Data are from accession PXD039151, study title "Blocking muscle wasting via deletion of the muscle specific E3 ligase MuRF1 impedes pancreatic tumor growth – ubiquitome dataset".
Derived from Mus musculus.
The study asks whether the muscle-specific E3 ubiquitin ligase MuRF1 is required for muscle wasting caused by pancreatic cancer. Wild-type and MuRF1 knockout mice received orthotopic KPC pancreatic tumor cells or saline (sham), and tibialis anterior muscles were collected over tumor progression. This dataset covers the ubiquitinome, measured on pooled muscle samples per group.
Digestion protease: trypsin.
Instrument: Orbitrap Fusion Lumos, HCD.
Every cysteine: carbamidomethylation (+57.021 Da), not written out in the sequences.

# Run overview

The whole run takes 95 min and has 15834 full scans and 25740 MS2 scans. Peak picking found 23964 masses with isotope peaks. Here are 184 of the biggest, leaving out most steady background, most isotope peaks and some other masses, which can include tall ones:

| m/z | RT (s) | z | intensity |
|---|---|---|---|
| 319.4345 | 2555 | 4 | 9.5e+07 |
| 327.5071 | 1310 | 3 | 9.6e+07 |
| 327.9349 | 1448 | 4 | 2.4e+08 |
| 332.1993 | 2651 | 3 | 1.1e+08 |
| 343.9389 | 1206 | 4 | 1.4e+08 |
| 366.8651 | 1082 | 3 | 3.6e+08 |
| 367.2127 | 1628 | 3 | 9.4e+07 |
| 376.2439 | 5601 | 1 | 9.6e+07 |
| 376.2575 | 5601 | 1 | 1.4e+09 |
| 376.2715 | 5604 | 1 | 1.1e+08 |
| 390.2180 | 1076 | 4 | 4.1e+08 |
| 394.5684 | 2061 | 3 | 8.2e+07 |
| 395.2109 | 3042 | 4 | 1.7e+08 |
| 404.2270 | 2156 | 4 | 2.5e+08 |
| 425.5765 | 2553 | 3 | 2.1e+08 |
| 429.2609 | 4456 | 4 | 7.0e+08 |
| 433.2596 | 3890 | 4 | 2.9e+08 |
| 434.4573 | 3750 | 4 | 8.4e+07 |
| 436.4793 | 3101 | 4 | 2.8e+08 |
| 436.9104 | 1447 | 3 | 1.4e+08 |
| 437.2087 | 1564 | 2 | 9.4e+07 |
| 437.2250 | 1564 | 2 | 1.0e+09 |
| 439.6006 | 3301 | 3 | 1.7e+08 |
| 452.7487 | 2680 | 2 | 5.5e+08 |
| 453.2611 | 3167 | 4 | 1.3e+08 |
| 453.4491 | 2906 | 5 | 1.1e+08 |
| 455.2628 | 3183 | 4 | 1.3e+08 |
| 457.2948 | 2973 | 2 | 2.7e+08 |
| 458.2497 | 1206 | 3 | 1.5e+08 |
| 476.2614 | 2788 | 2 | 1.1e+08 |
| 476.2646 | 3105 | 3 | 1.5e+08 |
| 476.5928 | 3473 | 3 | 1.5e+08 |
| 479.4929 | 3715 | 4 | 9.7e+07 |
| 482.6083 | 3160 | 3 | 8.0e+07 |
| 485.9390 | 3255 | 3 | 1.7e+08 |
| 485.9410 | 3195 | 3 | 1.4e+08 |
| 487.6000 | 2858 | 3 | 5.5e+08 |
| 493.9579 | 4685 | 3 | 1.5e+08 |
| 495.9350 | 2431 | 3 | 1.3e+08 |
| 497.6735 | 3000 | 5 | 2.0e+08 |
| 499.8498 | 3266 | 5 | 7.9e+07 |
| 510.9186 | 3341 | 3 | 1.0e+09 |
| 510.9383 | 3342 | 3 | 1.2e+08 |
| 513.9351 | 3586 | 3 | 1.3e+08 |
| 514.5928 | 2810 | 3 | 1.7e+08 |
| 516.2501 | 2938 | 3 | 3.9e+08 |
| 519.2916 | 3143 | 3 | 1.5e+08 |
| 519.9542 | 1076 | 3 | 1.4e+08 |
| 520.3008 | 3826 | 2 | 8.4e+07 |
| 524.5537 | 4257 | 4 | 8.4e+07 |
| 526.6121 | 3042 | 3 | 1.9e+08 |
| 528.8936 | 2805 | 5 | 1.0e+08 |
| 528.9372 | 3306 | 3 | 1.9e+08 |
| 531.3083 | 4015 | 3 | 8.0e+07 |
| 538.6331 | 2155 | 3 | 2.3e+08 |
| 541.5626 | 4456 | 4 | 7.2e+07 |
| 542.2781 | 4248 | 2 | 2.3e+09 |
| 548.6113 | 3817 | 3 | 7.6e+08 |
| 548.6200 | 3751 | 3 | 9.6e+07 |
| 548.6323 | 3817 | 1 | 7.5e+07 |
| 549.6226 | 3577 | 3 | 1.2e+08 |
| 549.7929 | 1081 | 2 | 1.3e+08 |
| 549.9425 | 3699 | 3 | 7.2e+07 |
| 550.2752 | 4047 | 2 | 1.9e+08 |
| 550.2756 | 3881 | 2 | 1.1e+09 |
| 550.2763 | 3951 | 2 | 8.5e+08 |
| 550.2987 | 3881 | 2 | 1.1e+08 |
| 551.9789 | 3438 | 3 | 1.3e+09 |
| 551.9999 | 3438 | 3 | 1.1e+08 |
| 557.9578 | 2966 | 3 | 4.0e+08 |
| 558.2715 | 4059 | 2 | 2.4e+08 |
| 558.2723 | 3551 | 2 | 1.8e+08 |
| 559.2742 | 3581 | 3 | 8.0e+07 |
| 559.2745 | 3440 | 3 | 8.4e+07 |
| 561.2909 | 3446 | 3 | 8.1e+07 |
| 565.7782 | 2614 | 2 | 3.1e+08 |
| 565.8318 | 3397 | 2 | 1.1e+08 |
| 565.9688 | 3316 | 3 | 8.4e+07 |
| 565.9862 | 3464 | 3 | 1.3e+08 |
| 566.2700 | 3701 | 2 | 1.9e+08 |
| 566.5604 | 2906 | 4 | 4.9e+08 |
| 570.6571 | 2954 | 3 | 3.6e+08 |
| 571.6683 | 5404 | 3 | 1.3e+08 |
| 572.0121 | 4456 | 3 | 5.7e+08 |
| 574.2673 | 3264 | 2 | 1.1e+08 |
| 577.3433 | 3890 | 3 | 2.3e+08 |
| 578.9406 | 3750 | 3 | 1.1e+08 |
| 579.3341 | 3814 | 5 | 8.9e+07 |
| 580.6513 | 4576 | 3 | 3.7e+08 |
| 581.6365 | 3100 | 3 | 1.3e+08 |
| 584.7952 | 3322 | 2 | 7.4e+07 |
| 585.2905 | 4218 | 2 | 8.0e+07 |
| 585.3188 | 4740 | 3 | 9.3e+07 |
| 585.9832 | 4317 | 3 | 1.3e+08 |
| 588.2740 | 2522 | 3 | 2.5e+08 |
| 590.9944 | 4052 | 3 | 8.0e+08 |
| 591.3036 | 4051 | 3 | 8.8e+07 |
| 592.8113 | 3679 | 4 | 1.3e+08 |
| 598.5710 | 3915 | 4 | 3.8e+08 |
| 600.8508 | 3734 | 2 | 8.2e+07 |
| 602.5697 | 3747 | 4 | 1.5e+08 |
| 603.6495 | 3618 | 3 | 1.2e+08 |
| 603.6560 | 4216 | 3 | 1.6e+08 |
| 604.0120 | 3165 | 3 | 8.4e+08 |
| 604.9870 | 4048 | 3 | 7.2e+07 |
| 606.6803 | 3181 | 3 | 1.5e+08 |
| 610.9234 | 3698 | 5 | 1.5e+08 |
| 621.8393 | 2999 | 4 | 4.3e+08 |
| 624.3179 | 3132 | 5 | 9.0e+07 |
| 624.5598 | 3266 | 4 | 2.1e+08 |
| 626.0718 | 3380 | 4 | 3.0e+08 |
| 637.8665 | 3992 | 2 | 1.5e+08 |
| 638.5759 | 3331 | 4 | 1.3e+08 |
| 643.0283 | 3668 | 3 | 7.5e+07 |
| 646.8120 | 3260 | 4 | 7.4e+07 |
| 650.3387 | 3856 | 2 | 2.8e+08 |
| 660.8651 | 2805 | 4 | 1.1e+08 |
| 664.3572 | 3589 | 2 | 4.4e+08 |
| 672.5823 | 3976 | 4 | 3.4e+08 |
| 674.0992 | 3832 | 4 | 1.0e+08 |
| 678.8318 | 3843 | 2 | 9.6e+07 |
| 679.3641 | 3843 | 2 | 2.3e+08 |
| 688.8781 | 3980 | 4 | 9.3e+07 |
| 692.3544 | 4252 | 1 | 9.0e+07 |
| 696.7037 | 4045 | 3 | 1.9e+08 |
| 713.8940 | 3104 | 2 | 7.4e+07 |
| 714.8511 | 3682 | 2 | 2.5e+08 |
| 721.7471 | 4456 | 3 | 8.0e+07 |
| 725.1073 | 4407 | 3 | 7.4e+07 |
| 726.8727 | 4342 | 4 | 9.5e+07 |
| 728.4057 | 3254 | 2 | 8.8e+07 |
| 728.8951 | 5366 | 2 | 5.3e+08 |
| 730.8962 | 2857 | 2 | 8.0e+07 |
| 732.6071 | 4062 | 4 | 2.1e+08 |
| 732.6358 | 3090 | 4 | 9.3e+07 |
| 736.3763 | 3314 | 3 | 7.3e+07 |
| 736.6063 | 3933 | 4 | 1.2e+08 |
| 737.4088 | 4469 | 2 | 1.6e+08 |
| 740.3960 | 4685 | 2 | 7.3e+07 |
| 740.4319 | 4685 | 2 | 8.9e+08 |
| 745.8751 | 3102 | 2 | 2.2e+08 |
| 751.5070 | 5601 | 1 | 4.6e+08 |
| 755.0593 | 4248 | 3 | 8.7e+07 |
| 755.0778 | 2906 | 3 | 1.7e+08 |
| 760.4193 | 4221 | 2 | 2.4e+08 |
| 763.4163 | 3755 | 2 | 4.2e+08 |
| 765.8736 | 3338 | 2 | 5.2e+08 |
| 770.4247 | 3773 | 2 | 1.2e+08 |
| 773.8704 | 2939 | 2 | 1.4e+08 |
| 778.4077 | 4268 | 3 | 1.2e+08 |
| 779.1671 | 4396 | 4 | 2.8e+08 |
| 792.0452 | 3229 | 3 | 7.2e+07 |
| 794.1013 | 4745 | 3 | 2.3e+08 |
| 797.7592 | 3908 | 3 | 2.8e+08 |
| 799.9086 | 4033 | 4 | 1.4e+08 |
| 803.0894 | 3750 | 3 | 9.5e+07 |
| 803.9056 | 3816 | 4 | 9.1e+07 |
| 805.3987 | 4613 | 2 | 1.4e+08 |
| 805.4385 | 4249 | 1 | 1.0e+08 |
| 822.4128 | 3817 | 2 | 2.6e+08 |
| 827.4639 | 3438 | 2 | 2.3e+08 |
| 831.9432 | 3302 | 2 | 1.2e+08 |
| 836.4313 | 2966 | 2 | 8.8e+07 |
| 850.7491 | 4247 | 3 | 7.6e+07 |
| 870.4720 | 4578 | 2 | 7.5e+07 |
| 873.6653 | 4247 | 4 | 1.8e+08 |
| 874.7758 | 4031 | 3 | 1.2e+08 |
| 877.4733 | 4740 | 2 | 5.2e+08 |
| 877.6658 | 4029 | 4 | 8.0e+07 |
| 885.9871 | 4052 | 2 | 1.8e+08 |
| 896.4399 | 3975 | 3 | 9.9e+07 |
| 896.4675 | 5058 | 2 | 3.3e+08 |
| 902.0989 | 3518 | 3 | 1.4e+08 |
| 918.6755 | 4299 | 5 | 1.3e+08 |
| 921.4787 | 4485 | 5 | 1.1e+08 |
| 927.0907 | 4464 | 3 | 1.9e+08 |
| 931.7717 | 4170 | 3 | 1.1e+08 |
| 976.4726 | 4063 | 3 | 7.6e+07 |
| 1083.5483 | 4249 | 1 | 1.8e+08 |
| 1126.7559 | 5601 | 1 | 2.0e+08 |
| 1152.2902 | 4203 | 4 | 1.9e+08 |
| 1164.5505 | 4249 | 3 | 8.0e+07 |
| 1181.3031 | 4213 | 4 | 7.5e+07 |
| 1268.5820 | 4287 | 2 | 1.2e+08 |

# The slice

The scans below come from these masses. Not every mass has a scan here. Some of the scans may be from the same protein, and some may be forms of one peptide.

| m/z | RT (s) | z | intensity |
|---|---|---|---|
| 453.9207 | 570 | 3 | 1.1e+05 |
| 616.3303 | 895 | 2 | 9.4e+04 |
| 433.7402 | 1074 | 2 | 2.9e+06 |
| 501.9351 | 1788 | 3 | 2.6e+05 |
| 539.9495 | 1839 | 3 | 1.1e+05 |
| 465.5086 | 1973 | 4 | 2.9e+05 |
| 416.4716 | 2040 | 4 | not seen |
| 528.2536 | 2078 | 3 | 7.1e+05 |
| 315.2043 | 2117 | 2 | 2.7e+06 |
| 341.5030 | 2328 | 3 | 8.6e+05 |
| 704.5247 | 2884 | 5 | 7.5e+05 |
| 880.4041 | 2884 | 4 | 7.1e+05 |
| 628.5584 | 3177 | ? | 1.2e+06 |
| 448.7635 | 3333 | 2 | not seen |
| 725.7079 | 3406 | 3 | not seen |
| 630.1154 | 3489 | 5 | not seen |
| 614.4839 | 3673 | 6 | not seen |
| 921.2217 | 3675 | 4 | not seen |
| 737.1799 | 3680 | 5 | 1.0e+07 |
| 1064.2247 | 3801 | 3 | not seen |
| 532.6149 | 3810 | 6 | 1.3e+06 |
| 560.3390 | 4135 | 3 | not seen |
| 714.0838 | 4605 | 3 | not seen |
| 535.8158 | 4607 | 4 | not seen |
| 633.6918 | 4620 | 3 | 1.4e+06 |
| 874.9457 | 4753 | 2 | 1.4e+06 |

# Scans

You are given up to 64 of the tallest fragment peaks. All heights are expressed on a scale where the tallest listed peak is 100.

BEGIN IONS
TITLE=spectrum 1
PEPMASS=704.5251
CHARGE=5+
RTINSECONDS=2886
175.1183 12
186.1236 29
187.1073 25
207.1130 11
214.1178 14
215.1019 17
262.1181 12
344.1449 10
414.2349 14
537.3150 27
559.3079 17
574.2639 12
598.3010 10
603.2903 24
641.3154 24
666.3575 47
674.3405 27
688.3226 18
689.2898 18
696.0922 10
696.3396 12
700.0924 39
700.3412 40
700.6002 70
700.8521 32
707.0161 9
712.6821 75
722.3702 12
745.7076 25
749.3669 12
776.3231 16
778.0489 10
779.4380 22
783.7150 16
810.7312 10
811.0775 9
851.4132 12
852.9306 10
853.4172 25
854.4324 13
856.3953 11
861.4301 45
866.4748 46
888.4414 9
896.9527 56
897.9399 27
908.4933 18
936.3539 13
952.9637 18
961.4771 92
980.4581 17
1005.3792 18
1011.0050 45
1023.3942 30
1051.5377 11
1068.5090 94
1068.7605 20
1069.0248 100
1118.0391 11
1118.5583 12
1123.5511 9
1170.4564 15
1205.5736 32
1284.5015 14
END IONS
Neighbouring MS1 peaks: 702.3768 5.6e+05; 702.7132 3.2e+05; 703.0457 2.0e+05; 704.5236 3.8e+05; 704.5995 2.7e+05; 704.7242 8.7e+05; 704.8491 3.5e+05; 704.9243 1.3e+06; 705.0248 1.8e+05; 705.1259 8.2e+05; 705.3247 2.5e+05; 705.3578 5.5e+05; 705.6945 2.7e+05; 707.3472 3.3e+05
Peptide call: AKDVCDSCSFNVDVEAPRQDSSGQSLESFKR
Estimated confidence: very strong
Not ruled out: -
From: Myosin-binding protein C, fast-type (Mybpc2, Q5XKE0)
Peak annotations:
175.1183	y1
537.3150	y4
666.3575	y5
779.4380	y6
866.4748	y7
1051.5377	y9
861.4301	y15²⁺
896.9527	y16²⁺
598.3010	y16³⁺
961.4771	y17²⁺
641.3154	y17³⁺
1011.0050	y18²⁺
674.3405	y18³⁺
1068.5090	y19²⁺
712.6821	y19³⁺
1118.0391	y20²⁺
745.7076	y20³⁺
783.7150	y21³⁺
414.2349	b4
574.2639	b5
689.2898	b6
776.3231	b7
936.3539	b8
1023.3942	b9
1170.4564	b10
1284.5015	b11
852.9306	y15-NH3²⁺
888.4414	y16-NH3²⁺
952.9637	y17-NH3²⁺
1005.3792	b9-H2O
186.1236	internal NV-CO
187.1073	internal DV-CO
214.1178	internal NV
215.1019	internal DV
262.1181	internal FN
344.1449	internal DVE

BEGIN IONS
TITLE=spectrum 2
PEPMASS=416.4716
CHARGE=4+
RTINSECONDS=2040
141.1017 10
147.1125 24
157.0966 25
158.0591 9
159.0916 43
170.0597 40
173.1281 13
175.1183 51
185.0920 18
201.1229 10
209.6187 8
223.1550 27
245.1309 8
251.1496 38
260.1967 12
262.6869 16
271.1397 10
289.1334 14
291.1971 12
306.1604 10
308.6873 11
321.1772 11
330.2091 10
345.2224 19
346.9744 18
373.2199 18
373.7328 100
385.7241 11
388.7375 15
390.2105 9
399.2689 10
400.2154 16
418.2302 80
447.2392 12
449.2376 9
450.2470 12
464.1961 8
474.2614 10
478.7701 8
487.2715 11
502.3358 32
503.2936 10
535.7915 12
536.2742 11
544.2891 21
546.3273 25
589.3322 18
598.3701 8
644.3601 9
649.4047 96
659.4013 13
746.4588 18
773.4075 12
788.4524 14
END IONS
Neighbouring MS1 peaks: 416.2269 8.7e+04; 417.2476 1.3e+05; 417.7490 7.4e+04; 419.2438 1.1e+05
Peptide call: WFK[+114.0429]NGQEIKPSSK
Estimated confidence: very strong
Not ruled out: -
From: Myosin-binding protein C, fast-type (Mybpc2, Q5XKE0)
Peak annotations:
147.1125	y1
321.1772	y3
418.2302	y4
209.6187	y4²⁺
546.3273	y5
659.4013	y6
330.2091	y6²⁺
788.4524	y7
487.2715	y9²⁺
544.2891	y10²⁺
400.2154	y4-H2O
385.7241	y7-H2O²⁺
450.2470	y8-NH3²⁺
306.1604	a2
159.0916	immonium W

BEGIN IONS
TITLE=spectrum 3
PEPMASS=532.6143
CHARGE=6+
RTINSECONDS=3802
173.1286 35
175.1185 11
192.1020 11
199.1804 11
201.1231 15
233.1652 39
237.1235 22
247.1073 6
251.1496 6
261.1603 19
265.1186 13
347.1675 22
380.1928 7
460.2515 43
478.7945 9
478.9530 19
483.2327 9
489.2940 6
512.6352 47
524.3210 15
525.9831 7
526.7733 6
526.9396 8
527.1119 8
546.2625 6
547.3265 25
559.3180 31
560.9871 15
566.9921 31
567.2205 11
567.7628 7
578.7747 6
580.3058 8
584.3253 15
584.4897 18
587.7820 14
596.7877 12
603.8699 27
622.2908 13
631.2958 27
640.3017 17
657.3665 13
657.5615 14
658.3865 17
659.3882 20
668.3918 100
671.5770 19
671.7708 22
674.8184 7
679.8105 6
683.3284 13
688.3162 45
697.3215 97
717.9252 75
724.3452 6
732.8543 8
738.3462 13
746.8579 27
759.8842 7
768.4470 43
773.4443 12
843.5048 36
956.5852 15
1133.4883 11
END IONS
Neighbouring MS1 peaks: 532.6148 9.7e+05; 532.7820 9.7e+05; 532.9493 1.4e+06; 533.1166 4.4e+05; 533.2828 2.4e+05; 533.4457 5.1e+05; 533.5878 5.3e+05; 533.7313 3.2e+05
Peptide call: FIFKESHDSTSNVYTVELHIGKVVLGDR
Estimated confidence: very strong
Not ruled out: -
From: Myosin-binding protein C, fast-type (Mybpc2, Q5XKE0)
Peak annotations:
175.1185	y1
347.1675	y3
460.2515	y4
559.3180	y5
658.3865	y6
843.5048	y8
956.5852	y9
478.7945	y9²⁺
547.3265	y10²⁺
603.8699	y11²⁺
668.3918	y12²⁺
717.9252	y13²⁺
478.9530	y13³⁺
768.4470	y14²⁺
512.6352	y14³⁺
566.9921	y15³⁺
261.1603	b2
546.2625	b9²⁺
596.7877	b10²⁺
640.3017	b11²⁺
697.3215	b12²⁺
746.8579	b13²⁺
659.3882	y12-H2O²⁺
587.7820	b10-H2O²⁺
631.2958	b11-H2O²⁺
688.3162	b12-H2O²⁺
738.3462	b13-NH3²⁺
233.1652	a2
173.1286	internal TV-CO
201.1231	internal TV
237.1235	internal YT-CO
247.1073	internal YT-H2O
251.1496	internal LH
265.1186	internal YT
380.1928	internal ELH

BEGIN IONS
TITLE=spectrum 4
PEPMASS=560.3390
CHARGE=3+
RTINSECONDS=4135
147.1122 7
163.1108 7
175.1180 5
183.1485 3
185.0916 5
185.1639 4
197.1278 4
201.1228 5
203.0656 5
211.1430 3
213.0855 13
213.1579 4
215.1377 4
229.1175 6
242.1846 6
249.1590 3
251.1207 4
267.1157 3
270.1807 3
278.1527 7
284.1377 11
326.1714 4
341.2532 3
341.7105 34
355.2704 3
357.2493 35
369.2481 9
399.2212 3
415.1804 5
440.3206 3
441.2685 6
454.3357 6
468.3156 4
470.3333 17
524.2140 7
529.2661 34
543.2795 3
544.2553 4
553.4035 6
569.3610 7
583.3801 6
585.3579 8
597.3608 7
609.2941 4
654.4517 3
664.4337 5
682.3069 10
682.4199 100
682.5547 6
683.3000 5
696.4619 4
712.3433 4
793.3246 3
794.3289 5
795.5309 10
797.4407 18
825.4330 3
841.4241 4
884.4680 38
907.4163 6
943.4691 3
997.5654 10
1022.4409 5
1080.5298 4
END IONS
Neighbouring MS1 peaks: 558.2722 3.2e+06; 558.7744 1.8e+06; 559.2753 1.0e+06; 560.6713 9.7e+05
Peptide call: IKLVVEISDPDLPLK
Estimated confidence: very strong
Not ruled out: -
From: Myosin-binding protein C, fast-type (Mybpc2, Q5XKE0)
Peak annotations:
147.1122	y1
357.2493	y3
470.3333	y4
585.3579	y5
682.4199	y6
341.7105	y6²⁺
797.4407	y7
399.2212	y7²⁺
884.4680	y8
997.5654	y9
242.1846	b2
355.2704	b3
454.3357	b4
553.4035	b5
795.5309	b7
664.4337	b6-H2O
183.1485	internal LP-CO
185.0916	internal DP-CO
185.1639	internal LV-CO
201.1228	internal IS
203.0656	internal SD
211.1430	internal LP
213.0855	internal DP
213.1579	internal LV
229.1175	internal VE
326.1714	internal PDL
341.2532	internal KLV
440.3206	internal KLVV
441.2685	internal LVVE

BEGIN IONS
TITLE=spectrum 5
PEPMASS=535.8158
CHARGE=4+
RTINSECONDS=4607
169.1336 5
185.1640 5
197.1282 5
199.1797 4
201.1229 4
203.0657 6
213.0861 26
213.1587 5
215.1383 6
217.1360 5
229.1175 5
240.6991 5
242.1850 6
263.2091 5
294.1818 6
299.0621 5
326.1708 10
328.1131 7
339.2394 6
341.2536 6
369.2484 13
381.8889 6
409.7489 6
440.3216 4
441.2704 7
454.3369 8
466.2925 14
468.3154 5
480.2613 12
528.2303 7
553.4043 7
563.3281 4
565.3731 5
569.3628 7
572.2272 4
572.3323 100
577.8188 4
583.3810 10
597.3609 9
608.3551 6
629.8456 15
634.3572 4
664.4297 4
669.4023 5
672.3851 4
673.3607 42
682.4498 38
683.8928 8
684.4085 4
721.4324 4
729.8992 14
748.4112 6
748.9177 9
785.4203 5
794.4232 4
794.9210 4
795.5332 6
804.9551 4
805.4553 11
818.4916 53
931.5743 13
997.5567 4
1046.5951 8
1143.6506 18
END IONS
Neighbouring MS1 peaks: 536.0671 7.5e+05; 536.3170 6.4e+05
Relative to scan 4, this peptide measures about 461.24 Da heavier. Shared peaks include that scan's b2, b4, b5 and b7. Moved by the same mass: that scan's y1 to 608.3551 (y4 here), y3 to 818.4916 (y6 here), y4 to 931.5743 (y7 here), y5 to 1046.5951 (y8 here), y6 to 1143.6506 (y9 here).
Peptide call: IKLVVEISDPDLPLKWFK
Estimated confidence: very strong
Not ruled out: -
From: Myosin-binding protein C, fast-type (Mybpc2, Q5XKE0)
Peak annotations:
294.1818	y2
480.2613	y3
608.3551	y4
721.4324	y5
818.4916	y6
409.7489	y6²⁺
931.5743	y7
466.2925	y7²⁺
1046.5951	y8
1143.6506	y9
572.3323	y9²⁺
381.8889	y9³⁺
629.8456	y10²⁺
673.3607	y11²⁺
729.8992	y12²⁺
794.4232	y13²⁺
242.1850	b2
454.3369	b4
553.4043	b5
682.4498	b6
795.5332	b7
997.5567	b17²⁺
563.3281	y9-H2O²⁺
785.4203	y13-H2O²⁺
169.1336	b3-H2O²⁺
664.4297	b6-H2O
185.1640	internal LV-CO
201.1229	internal IS
203.0657	internal SD
213.0861	internal DP
213.1587	internal LV
229.1175	internal VE
326.1708	internal PDL
328.1131	internal DPD
339.2394	internal PLK
341.2536	internal KLV
440.3216	internal KLVV
441.2704	internal LVVE
672.3851	internal PLKWF
794.9210	y13²⁺+i

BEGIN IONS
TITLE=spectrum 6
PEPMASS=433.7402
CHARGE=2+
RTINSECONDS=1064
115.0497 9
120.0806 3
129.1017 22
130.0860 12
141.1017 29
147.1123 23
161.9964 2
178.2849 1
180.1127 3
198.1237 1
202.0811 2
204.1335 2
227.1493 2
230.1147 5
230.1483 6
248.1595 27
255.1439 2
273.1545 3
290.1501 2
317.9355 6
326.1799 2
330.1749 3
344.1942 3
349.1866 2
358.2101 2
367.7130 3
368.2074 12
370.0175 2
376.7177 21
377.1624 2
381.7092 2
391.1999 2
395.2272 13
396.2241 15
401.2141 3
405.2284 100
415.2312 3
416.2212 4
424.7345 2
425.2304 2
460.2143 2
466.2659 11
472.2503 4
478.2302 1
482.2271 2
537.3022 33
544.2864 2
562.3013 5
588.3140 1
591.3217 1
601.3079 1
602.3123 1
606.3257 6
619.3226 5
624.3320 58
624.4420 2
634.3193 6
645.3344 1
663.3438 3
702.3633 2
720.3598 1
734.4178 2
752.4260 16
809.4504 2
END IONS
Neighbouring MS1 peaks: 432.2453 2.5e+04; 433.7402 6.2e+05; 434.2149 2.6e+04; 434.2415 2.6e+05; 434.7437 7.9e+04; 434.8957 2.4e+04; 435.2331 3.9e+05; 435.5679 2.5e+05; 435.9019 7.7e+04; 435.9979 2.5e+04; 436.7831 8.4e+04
Peptide call: K[+114.0429]SAAFTK
Estimated confidence: very strong
Not ruled out: -
From: Myosin-binding protein C, fast-type (Mybpc2, Q5XKE0)
Peak annotations:
147.1123	y1
248.1595	y2
395.2272	y3
466.2659	y4
537.3022	y5
624.3320	y6
330.1749	b2
401.2141	b3
472.2503	b4
619.3226	b5
720.3598	b6
129.1017	y1-H2O
130.0860	y1-NH3
230.1483	y2-H2O
606.3257	y6-H2O
601.3079	b5-H2O
702.3633	b6-H2O
591.3217	a5
424.7345	parent-H2O²⁺
425.2304	parent-NH3²⁺
230.1147	internal SAA
290.1501	internal AAF
120.0806	immonium F

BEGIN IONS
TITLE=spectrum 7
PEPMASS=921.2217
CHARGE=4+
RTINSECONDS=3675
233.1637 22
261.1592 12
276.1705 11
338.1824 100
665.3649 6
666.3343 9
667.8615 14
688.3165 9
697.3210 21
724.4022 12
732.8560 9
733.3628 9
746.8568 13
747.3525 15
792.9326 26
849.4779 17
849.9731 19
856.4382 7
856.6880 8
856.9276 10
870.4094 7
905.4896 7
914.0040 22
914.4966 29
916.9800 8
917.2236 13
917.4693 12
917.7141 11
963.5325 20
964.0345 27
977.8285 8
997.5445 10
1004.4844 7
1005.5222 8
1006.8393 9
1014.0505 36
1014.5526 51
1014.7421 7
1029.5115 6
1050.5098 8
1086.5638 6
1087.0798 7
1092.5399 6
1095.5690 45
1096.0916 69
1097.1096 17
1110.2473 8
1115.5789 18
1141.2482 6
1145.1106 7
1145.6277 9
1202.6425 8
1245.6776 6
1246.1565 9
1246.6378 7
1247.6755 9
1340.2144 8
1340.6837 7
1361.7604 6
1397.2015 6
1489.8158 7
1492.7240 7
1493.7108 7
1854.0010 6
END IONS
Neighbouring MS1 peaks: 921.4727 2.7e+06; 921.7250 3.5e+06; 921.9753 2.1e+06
Against scan 3, this peptide measures about 491.22 Da heavier. The peaks in common include that scan's b2, b12²⁺ and b13²⁺. Shifted by that mass, divided by the ion's charge: scan 3's y1 to 666.3343 (y5 here), y9²⁺ to 724.4022 (y13²⁺ here), y10²⁺ to 792.9326 (y14²⁺ here), y11²⁺ to 849.4779 (y15²⁺ here), y12²⁺ to 914.0040 (y16²⁺ here).
Peptide call: FIFKESHDSTSNVYTVELHIGKVVLGDRGDYR
Estimated confidence: very strong
Not ruled out: -
From: Myosin-binding protein C, fast-type (Mybpc2, Q5XKE0)
Peak annotations:
338.1824	y2
666.3343	y5
667.8615	y12²⁺
724.4022	y13²⁺
792.9326	y14²⁺
849.4779	y15²⁺
914.0040	y16²⁺
963.5325	y17²⁺
1014.0505	y18²⁺
1095.5690	y19²⁺
1145.1106	y20²⁺
1245.6776	y22²⁺
1397.2015	y25²⁺
1141.2482	y30³⁺
261.1592	b2
665.3649	b5
1004.4844	b8
697.3210	b12²⁺
1492.7240	b13
746.8568	b13²⁺
1115.5789	b30³⁺
905.4896	y16-NH3²⁺
1086.5638	y19-H2O²⁺
1087.0798	y19-NH3²⁺
688.3165	b12-H2O²⁺
870.4094	b15-NH3²⁺
233.1637	a2
916.9800	parent-NH3⁴⁺
276.1705	internal FK
747.3525	b13²⁺+i
849.9731	y15²⁺+i
917.2236	parent-NH3⁴⁺+i
917.4693	parent-NH3⁴⁺+2i
917.7141	parent-NH3⁴⁺+3i
964.0345	y17²⁺+i
1014.5526	y18²⁺+i

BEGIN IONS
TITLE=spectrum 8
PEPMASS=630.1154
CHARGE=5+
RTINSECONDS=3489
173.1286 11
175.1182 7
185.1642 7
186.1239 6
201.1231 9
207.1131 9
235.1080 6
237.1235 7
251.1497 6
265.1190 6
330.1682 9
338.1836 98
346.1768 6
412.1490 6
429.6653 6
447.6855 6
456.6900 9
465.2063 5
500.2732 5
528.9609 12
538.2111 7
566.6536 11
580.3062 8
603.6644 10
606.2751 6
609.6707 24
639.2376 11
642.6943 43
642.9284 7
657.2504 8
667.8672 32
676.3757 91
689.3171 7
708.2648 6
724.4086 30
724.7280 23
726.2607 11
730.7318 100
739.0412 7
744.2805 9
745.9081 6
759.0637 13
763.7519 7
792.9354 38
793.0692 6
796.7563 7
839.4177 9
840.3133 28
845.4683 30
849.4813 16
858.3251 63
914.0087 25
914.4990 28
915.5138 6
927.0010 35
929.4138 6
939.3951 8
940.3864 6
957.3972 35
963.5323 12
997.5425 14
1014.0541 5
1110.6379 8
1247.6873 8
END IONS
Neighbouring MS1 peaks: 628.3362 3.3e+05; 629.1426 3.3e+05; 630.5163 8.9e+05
Against scan 7, the neutral mass is about 535.32 Da lighter. Shared peaks include scan 7's y2, y12²⁺, y13²⁺, y14²⁺, y15²⁺, y16²⁺, y17²⁺ and y18²⁺. Shifted by that mass, divided by the ion's charge: that scan's b12²⁺ to 429.6653 (b8²⁺ here), b13 to 957.3972 (b9 here).
Peptide call: ESHDSTSNVYTVELHIGKVVLGDRGDYR
Estimated confidence: strong
Not ruled out: -
From: Myosin-binding protein C, fast-type (Mybpc2, Q5XKE0)
Peak annotations:
175.1182	y1
338.1836	y2
667.8672	y12²⁺
724.4086	y13²⁺
792.9354	y14²⁺
528.9609	y14³⁺
849.4813	y15²⁺
566.6536	y15³⁺
914.0087	y16²⁺
609.6707	y16³⁺
963.5323	y17²⁺
642.6943	y17³⁺
1014.0541	y18²⁺
676.3757	y18³⁺
730.7318	y19³⁺
763.7519	y20³⁺
657.2504	b6
744.2805	b7
858.3251	b8
429.6653	b8²⁺
957.3972	b9
639.2376	b6-H2O
840.3133	b8-H2O
939.3951	b9-H2O
173.1286	internal TV-CO
186.1239	internal GK
201.1231	internal TV
237.1235	internal YT-CO
251.1497	internal LH
265.1190	internal YT
330.1682	internal TVE

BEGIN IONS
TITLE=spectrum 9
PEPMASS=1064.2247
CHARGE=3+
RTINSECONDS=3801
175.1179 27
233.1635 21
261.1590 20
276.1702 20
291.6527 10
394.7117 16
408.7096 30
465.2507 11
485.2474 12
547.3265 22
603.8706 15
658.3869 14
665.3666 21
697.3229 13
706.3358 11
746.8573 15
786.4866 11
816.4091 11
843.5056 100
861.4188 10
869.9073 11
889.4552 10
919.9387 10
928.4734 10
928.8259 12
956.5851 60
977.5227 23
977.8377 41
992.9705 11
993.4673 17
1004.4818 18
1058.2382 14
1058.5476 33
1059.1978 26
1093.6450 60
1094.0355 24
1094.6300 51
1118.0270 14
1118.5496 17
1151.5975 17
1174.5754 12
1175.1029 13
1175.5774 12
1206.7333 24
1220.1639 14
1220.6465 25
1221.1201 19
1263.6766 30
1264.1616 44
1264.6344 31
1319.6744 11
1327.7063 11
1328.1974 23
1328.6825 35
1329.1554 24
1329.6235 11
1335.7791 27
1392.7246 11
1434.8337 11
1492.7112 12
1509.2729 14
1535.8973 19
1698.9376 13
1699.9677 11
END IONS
Same neutral mass as scan 3, in a different charge state and at about the same time. Recurring here: that scan's b12²⁺, b13²⁺, y1, y6, y8, y9, y10²⁺ and y11²⁺.
Peptide call: FIFKESHDSTSNVYTVELHIGKVVLGDR
Estimated confidence: very strong
Not ruled out: -
From: Myosin-binding protein C, fast-type (Mybpc2, Q5XKE0)
Peak annotations:
175.1179	y1
658.3869	y6
786.4866	y7
843.5056	y8
956.5851	y9
1093.6450	y10
547.3265	y10²⁺
1206.7333	y11
603.8706	y11²⁺
1335.7791	y12
1434.8337	y13
1535.8973	y14
1698.9376	y15
1151.5975	y21²⁺
1328.1974	y24²⁺
261.1590	b2
665.3666	b5
889.4552	b7
1004.4818	b8
697.3229	b12²⁺
1492.7112	b13
746.8573	b13²⁺
992.9705	b17²⁺
1118.0270	b19²⁺
1174.5754	b20²⁺
1319.6744	y24-NH3²⁺
869.9073	b15-H2O²⁺
919.9387	b16-NH3²⁺
233.1635	a2
1058.2382	parent-H2O³⁺
1058.5476	parent-NH3³⁺
276.1702	internal FK
993.4673	b17²⁺+i

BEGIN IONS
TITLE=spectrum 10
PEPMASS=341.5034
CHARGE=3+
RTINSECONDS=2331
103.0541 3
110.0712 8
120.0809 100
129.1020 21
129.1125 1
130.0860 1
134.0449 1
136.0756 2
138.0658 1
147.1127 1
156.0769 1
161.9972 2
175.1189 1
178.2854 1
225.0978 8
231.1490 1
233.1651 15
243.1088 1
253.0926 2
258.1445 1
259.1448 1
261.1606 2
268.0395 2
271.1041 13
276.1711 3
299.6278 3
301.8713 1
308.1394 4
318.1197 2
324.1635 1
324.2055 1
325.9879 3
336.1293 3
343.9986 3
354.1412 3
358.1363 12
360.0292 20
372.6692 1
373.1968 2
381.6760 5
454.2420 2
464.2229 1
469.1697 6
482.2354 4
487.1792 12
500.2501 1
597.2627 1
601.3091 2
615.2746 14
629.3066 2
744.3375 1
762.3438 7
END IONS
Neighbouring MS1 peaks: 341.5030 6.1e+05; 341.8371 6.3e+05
Peptide call: FIFKESHD
Estimated confidence: very strong
Not ruled out: -
From: Myosin-binding protein C, fast-type (Mybpc2, Q5XKE0)
Peak annotations:
134.0449	y1
271.1041	y2
358.1363	y3
487.1792	y4
615.2746	y5
308.1394	y5²⁺
762.3438	y6
381.6760	y6²⁺
261.1606	b2
253.0926	y2-H2O
469.1697	y4-H2O
597.2627	y5-H2O
299.6278	y5-NH3²⁺
744.3375	y6-H2O
372.6692	y6-H2O²⁺
233.1651	a2
225.0978	internal SH
258.1445	internal KE
276.1711	internal FK
336.1293	internal ESH-H2O
354.1412	internal ESH
482.2354	internal KESH
110.0712	immonium H
120.0809	immonium F

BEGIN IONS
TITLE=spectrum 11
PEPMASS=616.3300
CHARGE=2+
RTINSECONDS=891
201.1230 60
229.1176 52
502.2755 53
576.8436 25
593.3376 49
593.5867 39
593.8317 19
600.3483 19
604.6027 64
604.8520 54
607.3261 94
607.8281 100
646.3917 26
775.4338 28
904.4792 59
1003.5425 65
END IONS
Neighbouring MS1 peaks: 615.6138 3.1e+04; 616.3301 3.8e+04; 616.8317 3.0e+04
Peptide call: EVVEEEK[+114.0429]KK
Estimated confidence: weak
Not ruled out: EVVEEEKK[+114.0429]K - very weak
From: Myosin-binding protein C, fast-type (Mybpc2, Q5XKE0)
Peak annotations under the best match:
646.3917	y4
775.4338	y5
904.4792	y6
1003.5425	y7
502.2755	y7²⁺
229.1176	b2
201.1230	a2
607.3261	parent-H2O²⁺
607.8281	parent-NH3²⁺

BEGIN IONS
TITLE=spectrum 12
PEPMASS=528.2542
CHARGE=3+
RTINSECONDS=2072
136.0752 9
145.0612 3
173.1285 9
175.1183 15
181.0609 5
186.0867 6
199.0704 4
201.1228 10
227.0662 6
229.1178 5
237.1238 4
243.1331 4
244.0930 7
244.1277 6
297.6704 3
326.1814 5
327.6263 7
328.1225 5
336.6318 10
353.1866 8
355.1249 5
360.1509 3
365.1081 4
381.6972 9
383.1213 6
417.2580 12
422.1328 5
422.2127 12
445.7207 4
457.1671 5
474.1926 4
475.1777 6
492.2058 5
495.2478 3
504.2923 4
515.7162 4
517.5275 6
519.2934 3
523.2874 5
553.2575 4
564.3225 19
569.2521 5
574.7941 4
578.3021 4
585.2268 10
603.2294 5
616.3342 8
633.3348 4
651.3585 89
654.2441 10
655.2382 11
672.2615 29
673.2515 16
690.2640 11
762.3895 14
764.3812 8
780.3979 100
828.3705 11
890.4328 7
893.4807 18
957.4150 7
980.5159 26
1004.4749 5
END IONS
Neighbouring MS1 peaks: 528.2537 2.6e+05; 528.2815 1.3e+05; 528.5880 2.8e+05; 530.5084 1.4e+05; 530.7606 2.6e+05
Peptide call: QDSSGQSLESFK[+114.0429]R
Estimated confidence: very strong
Not ruled out: -
From: Myosin-binding protein C, fast-type (Mybpc2, Q5XKE0)
Peak annotations:
175.1183	y1
417.2580	y2
564.3225	y3
651.3585	y4
326.1814	y4²⁺
780.3979	y5
893.4807	y6
980.5159	y7
244.0930	b2
475.1777	b5
603.2294	b6
690.2640	b7
633.3348	y4-H2O
762.3895	y5-H2O
381.6972	y5-H2O²⁺
574.7941	y9-NH3²⁺
227.0662	b2-NH3
457.1671	b5-H2O
585.2268	b6-H2O
672.2615	b7-H2O
673.2515	b7-NH3
145.0612	internal SG
173.1285	internal SL-CO
186.0867	internal GQ
201.1228	internal SL
243.1331	internal LE
360.1509	internal SSGQ

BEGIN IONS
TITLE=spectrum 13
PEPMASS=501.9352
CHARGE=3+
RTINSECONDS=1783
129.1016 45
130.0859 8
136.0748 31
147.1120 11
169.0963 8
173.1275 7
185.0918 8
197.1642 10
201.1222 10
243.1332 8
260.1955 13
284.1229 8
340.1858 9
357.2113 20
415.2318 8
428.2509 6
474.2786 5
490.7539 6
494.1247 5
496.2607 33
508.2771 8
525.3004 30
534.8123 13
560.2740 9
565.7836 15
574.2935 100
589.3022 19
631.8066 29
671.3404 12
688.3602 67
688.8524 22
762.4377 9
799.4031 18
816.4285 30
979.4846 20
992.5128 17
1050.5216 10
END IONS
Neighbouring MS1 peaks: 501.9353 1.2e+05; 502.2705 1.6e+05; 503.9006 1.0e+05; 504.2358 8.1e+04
Peptide call: KLDPAYQVDRGNK
Estimated confidence: very strong
Not ruled out: -
From: Myosin-binding protein C, fast-type (Mybpc2, Q5XKE0)
Peak annotations:
147.1120	y1
474.2786	y4
589.3022	y5
979.4846	y8
1050.5216	y9
574.2935	y10²⁺
631.8066	y11²⁺
357.2113	b3
525.3004	b5
688.3602	b6
816.4285	b7
129.1016	y1-H2O
130.0859	y1-NH3
565.7836	y10-NH3²⁺
340.1858	b3-NH3
508.2771	b5-NH3
671.3404	b6-NH3
496.2607	parent-NH3³⁺
169.0963	internal PA
284.1229	internal DPA
136.0748	immonium Y

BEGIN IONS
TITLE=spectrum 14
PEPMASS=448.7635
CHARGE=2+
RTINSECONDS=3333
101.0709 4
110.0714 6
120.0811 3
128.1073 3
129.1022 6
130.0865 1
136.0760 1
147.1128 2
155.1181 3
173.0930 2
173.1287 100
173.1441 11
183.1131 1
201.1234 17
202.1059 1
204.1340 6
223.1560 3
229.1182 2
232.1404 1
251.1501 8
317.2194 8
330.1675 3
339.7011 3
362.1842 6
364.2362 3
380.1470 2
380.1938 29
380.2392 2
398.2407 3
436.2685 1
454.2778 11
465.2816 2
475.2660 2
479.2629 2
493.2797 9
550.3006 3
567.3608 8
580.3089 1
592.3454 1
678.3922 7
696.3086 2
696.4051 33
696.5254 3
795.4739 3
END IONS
Peptide call: TVELHIGK
Estimated confidence: very strong
Not ruled out: -
From: Myosin-binding protein C, fast-type (Mybpc2, Q5XKE0)
Peak annotations:
147.1128	y1
204.1340	y2
317.2194	y3
454.2778	y4
567.3608	y5
696.4051	y6
795.4739	y7
398.2407	y7²⁺
201.1234	b2
330.1675	b3
580.3089	b5
129.1022	y1-H2O
130.0865	y1-NH3
436.2685	y4-H2O
678.3922	y6-H2O
339.7011	y6-H2O²⁺
183.1131	b2-H2O
173.1287	a2
223.1560	internal LH-CO
229.1182	internal VE
251.1501	internal LH
362.1842	internal ELH-H2O
364.2362	internal LHI
380.1938	internal ELH
479.2629	internal VELH
493.2797	internal ELHI
110.0714	immonium H

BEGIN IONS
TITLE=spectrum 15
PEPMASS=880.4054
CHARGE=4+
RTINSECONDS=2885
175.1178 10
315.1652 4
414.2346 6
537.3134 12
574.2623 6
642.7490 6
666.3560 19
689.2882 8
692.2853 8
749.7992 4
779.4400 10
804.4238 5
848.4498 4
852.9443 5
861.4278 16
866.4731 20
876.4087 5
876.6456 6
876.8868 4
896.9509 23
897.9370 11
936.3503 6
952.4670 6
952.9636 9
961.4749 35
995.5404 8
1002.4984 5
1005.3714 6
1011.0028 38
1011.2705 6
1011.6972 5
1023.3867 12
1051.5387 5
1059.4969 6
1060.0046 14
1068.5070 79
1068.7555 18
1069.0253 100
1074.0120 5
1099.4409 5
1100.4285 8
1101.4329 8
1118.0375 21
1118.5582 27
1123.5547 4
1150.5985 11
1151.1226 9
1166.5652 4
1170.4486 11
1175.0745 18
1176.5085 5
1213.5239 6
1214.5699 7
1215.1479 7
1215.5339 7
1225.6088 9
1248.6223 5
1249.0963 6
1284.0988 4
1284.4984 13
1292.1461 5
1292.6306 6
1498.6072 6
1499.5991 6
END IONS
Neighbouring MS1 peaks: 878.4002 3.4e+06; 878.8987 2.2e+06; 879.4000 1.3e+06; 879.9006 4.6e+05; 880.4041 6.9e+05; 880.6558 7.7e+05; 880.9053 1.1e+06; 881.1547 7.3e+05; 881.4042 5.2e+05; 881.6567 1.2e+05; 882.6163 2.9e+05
The same neutral mass as scan 1, at another charge and at about the same time. Recurring here: that scan's y7, y9, y15²⁺, y16²⁺, y17²⁺, y18²⁺, y19²⁺ and y20²⁺.
Peptide call: AKDVCDSCSFNVDVEAPRQDSSGQSLESFKR
Estimated confidence: very strong
Not ruled out: -
From: Myosin-binding protein C, fast-type (Mybpc2, Q5XKE0)
Peak annotations:
175.1178	y1
537.3134	y4
666.3560	y5
779.4400	y6
866.4731	y7
1051.5387	y9
1225.6088	y11
861.4278	y15²⁺
896.9509	y16²⁺
961.4749	y17²⁺
1011.0028	y18²⁺
1068.5070	y19²⁺
1118.0375	y20²⁺
1175.0745	y21²⁺
1248.6223	y22²⁺
315.1652	b3
414.2346	b4
574.2623	b5
689.2882	b6
936.3503	b8
1023.3867	b9
1170.4486	b10
1284.4984	b11
642.7490	b11²⁺
692.2853	b12²⁺
1498.6072	b13
749.7992	b13²⁺
848.4498	y7-H2O
952.4670	y17-H2O²⁺
952.9636	y17-NH3²⁺
1002.4984	y18-NH3²⁺
1059.4969	y19-H2O²⁺
1060.0046	y19-NH3²⁺
1166.5652	y21-NH3²⁺
1005.3714	b9-H2O
1499.5991	b13+i

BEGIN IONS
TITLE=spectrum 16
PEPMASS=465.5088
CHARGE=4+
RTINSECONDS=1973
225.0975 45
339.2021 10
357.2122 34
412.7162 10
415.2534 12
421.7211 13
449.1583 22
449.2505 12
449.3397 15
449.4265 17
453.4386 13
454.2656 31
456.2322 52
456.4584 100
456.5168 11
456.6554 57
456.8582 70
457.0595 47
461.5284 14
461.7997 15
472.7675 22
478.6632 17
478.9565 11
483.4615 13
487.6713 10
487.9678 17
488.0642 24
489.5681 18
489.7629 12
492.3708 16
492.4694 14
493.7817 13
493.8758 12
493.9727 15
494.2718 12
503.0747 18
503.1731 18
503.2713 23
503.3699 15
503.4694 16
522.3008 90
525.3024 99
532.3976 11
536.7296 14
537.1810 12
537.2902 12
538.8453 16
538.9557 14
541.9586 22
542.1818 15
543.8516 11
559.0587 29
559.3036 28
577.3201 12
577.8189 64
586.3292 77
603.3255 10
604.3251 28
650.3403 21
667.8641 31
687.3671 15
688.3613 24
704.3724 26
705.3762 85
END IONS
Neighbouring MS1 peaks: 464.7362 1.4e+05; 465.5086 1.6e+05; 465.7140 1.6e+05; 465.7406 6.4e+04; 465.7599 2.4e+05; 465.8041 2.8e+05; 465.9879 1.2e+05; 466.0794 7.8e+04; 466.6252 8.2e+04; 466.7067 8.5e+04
Compared with scan 13, the neutral mass is about 355.22 Da heavier. Recurring here: scan 13's b3, b5 and b6.
Peptide call: KLDPAYQVDRGNKIK[+114.0429]
Estimated confidence: weak
Not ruled out: KLDPAYQVDRGNK[+114.0429]IK - very weak
From: Myosin-binding protein C, fast-type (Mybpc2, Q5XKE0)
Peak annotations under the best match:
415.2534	y6²⁺
472.7675	y7²⁺
522.3008	y8²⁺
586.3292	y9²⁺
667.8641	y10²⁺
357.2122	b3
454.2656	b4
525.3024	b5
688.3613	b6
577.3201	y9-H2O²⁺
577.8189	y9-NH3²⁺
339.2021	b3-H2O

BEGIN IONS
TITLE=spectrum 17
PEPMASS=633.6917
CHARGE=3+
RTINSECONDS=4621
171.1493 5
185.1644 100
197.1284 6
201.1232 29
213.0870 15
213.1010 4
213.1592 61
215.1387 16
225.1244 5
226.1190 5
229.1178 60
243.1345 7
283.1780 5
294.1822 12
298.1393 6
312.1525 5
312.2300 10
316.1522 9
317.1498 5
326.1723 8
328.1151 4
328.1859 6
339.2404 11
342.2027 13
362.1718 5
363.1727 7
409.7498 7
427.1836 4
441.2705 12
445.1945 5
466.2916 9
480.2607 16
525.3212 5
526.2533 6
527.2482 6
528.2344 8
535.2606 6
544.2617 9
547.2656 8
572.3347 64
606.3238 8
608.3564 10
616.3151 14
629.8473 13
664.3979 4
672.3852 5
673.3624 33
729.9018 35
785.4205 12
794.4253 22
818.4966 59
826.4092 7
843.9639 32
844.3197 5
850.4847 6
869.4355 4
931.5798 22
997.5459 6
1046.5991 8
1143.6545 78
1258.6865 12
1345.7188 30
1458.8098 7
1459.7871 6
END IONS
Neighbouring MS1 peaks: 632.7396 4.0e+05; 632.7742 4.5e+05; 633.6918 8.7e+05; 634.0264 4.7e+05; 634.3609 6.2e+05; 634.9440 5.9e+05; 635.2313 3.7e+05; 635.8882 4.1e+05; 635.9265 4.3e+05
Against scan 5, this peptide measures about 241.18 Da lighter. Shared peaks include that scan's y7²⁺, y8, y9, y9²⁺, y10²⁺, y11²⁺, y12²⁺ and y13²⁺. Moved by the same mass: that scan's b4 to 213.1592 (b2 here), b5 to 312.2300 (b3 here), b6 to 441.2705 (b4 here).
Peptide call: LVVEISDPDLPLKWFK
Estimated confidence: very strong
Not ruled out: -
From: Myosin-binding protein C, fast-type (Mybpc2, Q5XKE0)
Peak annotations:
294.1822	y2
480.2607	y3
608.3564	y4
818.4966	y6
409.7498	y6²⁺
931.5798	y7
466.2916	y7²⁺
1046.5991	y8
1143.6545	y9
572.3347	y9²⁺
1258.6865	y10
629.8473	y10²⁺
1345.7188	y11
673.3624	y11²⁺
1458.8098	y12
729.9018	y12²⁺
794.4253	y13²⁺
843.9639	y14²⁺
213.1592	b2
312.2300	b3
441.2705	b4
785.4205	y13-H2O²⁺
185.1644	a2
201.1232	internal IS
213.0870	internal DP
215.1387	internal EI-CO
225.1244	internal EI-H2O
229.1178	internal VE
243.1345	internal EI
298.1393	internal ISD-H2O
316.1522	internal ISD
326.1723	internal PDL
328.1151	internal DPD
328.1859	internal VVE
339.2404	internal PLK
342.2027	internal VEI
445.1945	internal EISD
525.3212	internal PLKW
672.3852	internal PLKWF

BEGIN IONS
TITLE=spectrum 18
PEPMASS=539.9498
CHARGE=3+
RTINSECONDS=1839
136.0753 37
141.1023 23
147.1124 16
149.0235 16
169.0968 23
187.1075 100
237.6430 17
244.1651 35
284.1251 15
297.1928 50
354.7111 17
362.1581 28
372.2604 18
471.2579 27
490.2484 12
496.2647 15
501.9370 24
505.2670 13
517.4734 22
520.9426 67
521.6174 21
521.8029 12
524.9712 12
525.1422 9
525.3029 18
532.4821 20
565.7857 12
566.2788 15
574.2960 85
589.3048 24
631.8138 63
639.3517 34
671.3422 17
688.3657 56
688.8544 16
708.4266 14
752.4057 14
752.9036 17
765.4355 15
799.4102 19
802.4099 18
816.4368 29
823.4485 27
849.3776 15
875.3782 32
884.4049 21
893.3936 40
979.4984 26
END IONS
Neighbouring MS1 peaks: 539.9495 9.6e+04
Compared with scan 13, the neutral mass is about 114.04 Da heavier. Shared peaks include that scan's y1, y5, y8, y10²⁺ and y11²⁺. Shifted by that mass: scan 13's b3 to 471.2579, b5 to 639.3517, b6 to 802.4099.
Peptide call: K[+114.0429]LDPAYQVDRGNK
Estimated confidence: very strong
Not ruled out: -
From: Myosin-binding protein C, fast-type (Mybpc2, Q5XKE0)
Peak annotations:
147.1124	y1
237.6430	y4²⁺
589.3048	y5
688.3657	y6
816.4368	y7
979.4984	y8
490.2484	y8²⁺
574.2960	y10²⁺
631.8138	y11²⁺
471.2579	b3
639.3517	b5
802.4099	b6
671.3422	y6-NH3
799.4102	y7-NH3
565.7857	y10-NH3²⁺
284.1251	internal DPA
136.0753	immonium Y

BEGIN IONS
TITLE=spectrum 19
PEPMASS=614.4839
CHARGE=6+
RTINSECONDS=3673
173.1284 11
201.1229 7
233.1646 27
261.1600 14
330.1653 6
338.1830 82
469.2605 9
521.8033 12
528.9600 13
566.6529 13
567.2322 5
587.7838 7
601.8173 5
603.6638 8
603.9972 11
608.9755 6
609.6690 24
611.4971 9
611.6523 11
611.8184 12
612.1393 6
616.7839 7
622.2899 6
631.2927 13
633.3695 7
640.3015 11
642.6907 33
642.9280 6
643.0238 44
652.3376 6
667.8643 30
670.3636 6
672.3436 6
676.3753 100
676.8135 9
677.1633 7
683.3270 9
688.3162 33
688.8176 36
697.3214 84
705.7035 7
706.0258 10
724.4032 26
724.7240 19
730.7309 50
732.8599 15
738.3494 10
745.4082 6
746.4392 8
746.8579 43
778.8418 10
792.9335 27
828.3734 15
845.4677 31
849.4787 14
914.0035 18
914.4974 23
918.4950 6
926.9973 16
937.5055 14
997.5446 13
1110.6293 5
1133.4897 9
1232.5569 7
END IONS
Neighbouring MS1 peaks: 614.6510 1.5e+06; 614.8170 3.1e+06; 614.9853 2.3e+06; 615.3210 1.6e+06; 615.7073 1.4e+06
Same neutral mass as scan 7, at another charge and at about the same time. The peaks in common include that scan's b12²⁺, b13²⁺, y2, y12²⁺, y13²⁺, y14²⁺, y15²⁺ and y16²⁺.
Peptide call: FIFKESHDSTSNVYTVELHIGKVVLGDRGDYR
Estimated confidence: strong
Not ruled out: -
From: Myosin-binding protein C, fast-type (Mybpc2, Q5XKE0)
Peak annotations:
338.1830	y2
667.8643	y12²⁺
724.4032	y13²⁺
792.9335	y14²⁺
528.9600	y14³⁺
849.4787	y15²⁺
566.6529	y15³⁺
914.0035	y16²⁺
609.6690	y16³⁺
642.6907	y17³⁺
676.3753	y18³⁺
730.7309	y19³⁺
261.1600	b2
640.3015	b11²⁺
697.3214	b12²⁺
746.8579	b13²⁺
587.7838	b10-H2O²⁺
631.2927	b11-H2O²⁺
688.3162	b12-H2O²⁺
688.8176	b12-NH3²⁺
738.3494	b13-NH3²⁺
233.1646	a2
611.6523	parent-NH3⁶⁺
173.1284	internal TV-CO
201.1229	internal TV
330.1653	internal TVE
611.8184	parent-NH3⁶⁺+i
643.0238	y17³⁺+i
914.4974	y16²⁺+i

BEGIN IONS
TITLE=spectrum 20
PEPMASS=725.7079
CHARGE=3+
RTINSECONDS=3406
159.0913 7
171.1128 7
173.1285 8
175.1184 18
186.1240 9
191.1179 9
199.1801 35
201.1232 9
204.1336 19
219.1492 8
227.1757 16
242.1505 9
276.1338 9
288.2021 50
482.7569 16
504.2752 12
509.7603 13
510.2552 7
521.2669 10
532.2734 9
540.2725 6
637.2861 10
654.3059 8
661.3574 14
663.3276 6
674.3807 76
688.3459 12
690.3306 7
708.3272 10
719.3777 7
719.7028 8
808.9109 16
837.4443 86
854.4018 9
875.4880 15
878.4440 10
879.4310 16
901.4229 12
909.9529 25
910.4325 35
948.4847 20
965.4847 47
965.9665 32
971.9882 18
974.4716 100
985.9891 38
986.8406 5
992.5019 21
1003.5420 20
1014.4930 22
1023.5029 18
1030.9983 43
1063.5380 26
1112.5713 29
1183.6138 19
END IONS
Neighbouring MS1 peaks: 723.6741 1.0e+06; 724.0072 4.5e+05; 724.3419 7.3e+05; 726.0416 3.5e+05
Peptide call: KSEYEK[+114.0429]IAFQYGITDLR
Estimated confidence: strong
Not ruled out: K[+114.0429]SEYEKIAFQYGITDLR - very weak
From: Myosin-binding protein C, fast-type (Mybpc2, Q5XKE0)
Peak annotations under the best match:
175.1184	y1
288.2021	y2
504.2752	y4
674.3807	y6
837.4443	y7
1112.5713	y9
1183.6138	y10
637.2861	b5
992.5019	b7
1063.5380	b8
532.2734	b8²⁺
948.4847	y8-NH3
719.7028	parent-H2O³⁺

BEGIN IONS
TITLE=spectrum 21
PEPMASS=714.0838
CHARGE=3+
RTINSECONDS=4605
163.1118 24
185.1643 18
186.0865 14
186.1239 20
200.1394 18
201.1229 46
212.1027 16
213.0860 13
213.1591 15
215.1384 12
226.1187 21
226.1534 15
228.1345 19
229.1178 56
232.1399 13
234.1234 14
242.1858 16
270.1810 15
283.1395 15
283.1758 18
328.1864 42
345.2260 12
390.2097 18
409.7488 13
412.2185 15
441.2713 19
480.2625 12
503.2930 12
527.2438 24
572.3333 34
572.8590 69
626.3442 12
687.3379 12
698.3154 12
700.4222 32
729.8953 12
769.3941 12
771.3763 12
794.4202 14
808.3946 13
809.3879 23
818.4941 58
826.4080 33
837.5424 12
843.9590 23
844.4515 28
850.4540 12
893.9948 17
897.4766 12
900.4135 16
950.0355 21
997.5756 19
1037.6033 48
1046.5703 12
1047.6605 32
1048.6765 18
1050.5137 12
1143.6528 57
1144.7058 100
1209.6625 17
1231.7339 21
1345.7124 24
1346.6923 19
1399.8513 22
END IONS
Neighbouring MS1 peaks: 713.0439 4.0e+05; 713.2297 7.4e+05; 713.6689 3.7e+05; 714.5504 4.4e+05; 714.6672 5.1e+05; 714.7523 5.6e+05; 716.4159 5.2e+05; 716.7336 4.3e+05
Same neutral mass as scan 5, in a different charge state and at about the same time. Shared peaks include that scan's b2, y3, y6, y6²⁺, y9, y9²⁺, y12²⁺ and y13²⁺.
Peptide call: IKLVVEISDPDLPLKWFK
Estimated confidence: very strong
Not ruled out: -
From: Myosin-binding protein C, fast-type (Mybpc2, Q5XKE0)
Peak annotations:
480.2625	y3
818.4941	y6
409.7488	y6²⁺
1143.6528	y9
572.3333	y9²⁺
1345.7124	y11
729.8953	y12²⁺
794.4202	y13²⁺
843.9590	y14²⁺
950.0355	y16²⁺
242.1858	b2
997.5756	b9
1209.6625	b11
328.1864	internal VVE
441.2713	internal LVVE

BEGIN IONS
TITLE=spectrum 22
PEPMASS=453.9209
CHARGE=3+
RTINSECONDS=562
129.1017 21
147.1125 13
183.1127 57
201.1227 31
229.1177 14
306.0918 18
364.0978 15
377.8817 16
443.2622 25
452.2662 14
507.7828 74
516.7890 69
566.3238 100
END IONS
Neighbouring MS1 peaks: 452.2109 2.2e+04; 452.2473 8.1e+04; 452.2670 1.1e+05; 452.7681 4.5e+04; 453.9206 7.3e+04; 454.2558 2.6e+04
Peptide call: EVVEEEK[+114.0429]KKK
Estimated confidence: very weak
Not ruled out: EVVEEEKK[+114.0429]KK - very weak; EVVEEEKKK[+114.0429]K - very weak; EVVEEEKKKK[+114.0429] - very weak
From: Myosin-binding protein C, fast-type (Mybpc2, Q5XKE0)
Peak annotations under the best match:
147.1125	y1
452.2662	y6²⁺
516.7890	y7²⁺
566.3238	y8²⁺
377.8817	y8³⁺
229.1177	b2
129.1017	y1-H2O
443.2622	y6-H2O²⁺
507.7828	y7-H2O²⁺
201.1227	a2

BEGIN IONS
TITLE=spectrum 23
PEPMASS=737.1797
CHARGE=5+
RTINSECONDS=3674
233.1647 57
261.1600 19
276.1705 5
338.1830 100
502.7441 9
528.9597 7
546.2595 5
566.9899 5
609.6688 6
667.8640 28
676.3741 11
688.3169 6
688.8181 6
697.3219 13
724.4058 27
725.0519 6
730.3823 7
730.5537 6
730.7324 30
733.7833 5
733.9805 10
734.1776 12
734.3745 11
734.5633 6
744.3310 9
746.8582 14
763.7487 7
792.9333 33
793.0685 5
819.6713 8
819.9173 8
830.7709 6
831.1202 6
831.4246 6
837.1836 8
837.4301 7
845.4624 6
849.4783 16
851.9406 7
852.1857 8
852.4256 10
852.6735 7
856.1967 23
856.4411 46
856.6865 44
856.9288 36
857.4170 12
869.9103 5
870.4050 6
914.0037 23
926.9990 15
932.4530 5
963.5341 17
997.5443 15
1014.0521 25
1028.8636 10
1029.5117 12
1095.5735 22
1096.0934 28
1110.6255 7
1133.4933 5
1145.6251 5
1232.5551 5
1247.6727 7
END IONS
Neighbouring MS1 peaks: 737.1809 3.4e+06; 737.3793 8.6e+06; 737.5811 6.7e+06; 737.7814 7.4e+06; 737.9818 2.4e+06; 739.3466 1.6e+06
Same neutral mass as scan 19, at another charge and at about the same time. The peaks in common include that scan's y13²⁺, y14²⁺, y14³⁺, y15²⁺, y16²⁺, y16³⁺, y18³⁺ and y19³⁺.
Peptide call: FIFKESHDSTSNVYTVELHIGKVVLGDRGDYR
Estimated confidence: strong
Not ruled out: -
From: Myosin-binding protein C, fast-type (Mybpc2, Q5XKE0)
Peak annotations:
338.1830	y2
667.8640	y12²⁺
724.4058	y13²⁺
792.9333	y14²⁺
528.9597	y14³⁺
849.4783	y15²⁺
914.0037	y16²⁺
609.6688	y16³⁺
963.5341	y17²⁺
1014.0521	y18²⁺
676.3741	y18³⁺
730.7324	y19³⁺
763.7487	y20³⁺
830.7709	y22³⁺
261.1600	b2
502.7441	b8²⁺
546.2595	b9²⁺
697.3219	b12²⁺
746.8582	b13²⁺
688.3169	b12-H2O²⁺
688.8181	b12-NH3²⁺
869.9103	b15-H2O²⁺
870.4050	b15-NH3²⁺
233.1647	a2
733.7833	parent-NH3⁵⁺
276.1705	internal FK
733.9805	parent-NH3⁵⁺+i
734.1776	parent-NH3⁵⁺+2i
734.3745	parent-NH3⁵⁺+3i

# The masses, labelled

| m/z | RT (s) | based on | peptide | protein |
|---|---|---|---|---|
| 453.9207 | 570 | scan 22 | EVVEEEK[+114.0429]KKK (site uncertain) | Mybpc2 |
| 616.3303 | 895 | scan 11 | EVVEEEK[+114.0429]KK (site uncertain) | Mybpc2 |
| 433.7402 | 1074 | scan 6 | K[+114.0429]SAAFTK | Mybpc2 |
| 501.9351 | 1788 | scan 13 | KLDPAYQVDRGNK | Mybpc2 |
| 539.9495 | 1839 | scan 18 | K[+114.0429]LDPAYQVDRGNK | Mybpc2 |
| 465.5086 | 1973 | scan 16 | KLDPAYQVDRGNKIK[+114.0429] (site uncertain) | Mybpc2 |
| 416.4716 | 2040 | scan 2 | WFK[+114.0429]NGQEIKPSSK | Mybpc2 |
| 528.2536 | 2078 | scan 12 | QDSSGQSLESFK[+114.0429]R | Mybpc2 |
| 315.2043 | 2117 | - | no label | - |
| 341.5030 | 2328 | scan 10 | FIFKESHD | Mybpc2 |
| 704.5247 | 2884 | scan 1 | AKDVCDSCSFNVDVEAPRQDSSGQSLESFKR | Mybpc2 |
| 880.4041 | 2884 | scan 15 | AKDVCDSCSFNVDVEAPRQDSSGQSLESFKR | Mybpc2 |
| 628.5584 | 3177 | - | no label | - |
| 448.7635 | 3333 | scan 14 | TVELHIGK | Mybpc2 |
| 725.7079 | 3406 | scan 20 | KSEYEK[+114.0429]IAFQYGITDLR (site uncertain) | Mybpc2 |
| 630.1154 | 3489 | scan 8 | ESHDSTSNVYTVELHIGKVVLGDRGDYR | Mybpc2 |
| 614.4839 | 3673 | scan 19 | FIFKESHDSTSNVYTVELHIGKVVLGDRGDYR | Mybpc2 |
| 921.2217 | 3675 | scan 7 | FIFKESHDSTSNVYTVELHIGKVVLGDRGDYR | Mybpc2 |
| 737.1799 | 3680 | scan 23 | FIFKESHDSTSNVYTVELHIGKVVLGDRGDYR | Mybpc2 |
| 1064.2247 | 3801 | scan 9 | FIFKESHDSTSNVYTVELHIGKVVLGDR | Mybpc2 |
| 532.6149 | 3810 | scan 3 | FIFKESHDSTSNVYTVELHIGKVVLGDR | Mybpc2 |
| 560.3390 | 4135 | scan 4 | IKLVVEISDPDLPLK | Mybpc2 |
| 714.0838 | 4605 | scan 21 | IKLVVEISDPDLPLKWFK | Mybpc2 |
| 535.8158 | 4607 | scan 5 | IKLVVEISDPDLPLKWFK | Mybpc2 |
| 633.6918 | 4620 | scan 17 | LVVEISDPDLPLKWFK | Mybpc2 |
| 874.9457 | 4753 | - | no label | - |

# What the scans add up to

- Scans 1, 2, 3, 4, 5, 6, 7, 8, 9, 10, 11, 12, 13, 14, 15, 16, 17, 18, 19, 20, 21, 22 and 23: 17 peptides of Myosin-binding protein C, fast-type (Mybpc2, Q5XKE0). These scans cover residues 100-131, 136-166, 188-197, 218-234 and 249-296 of its 1136 residues.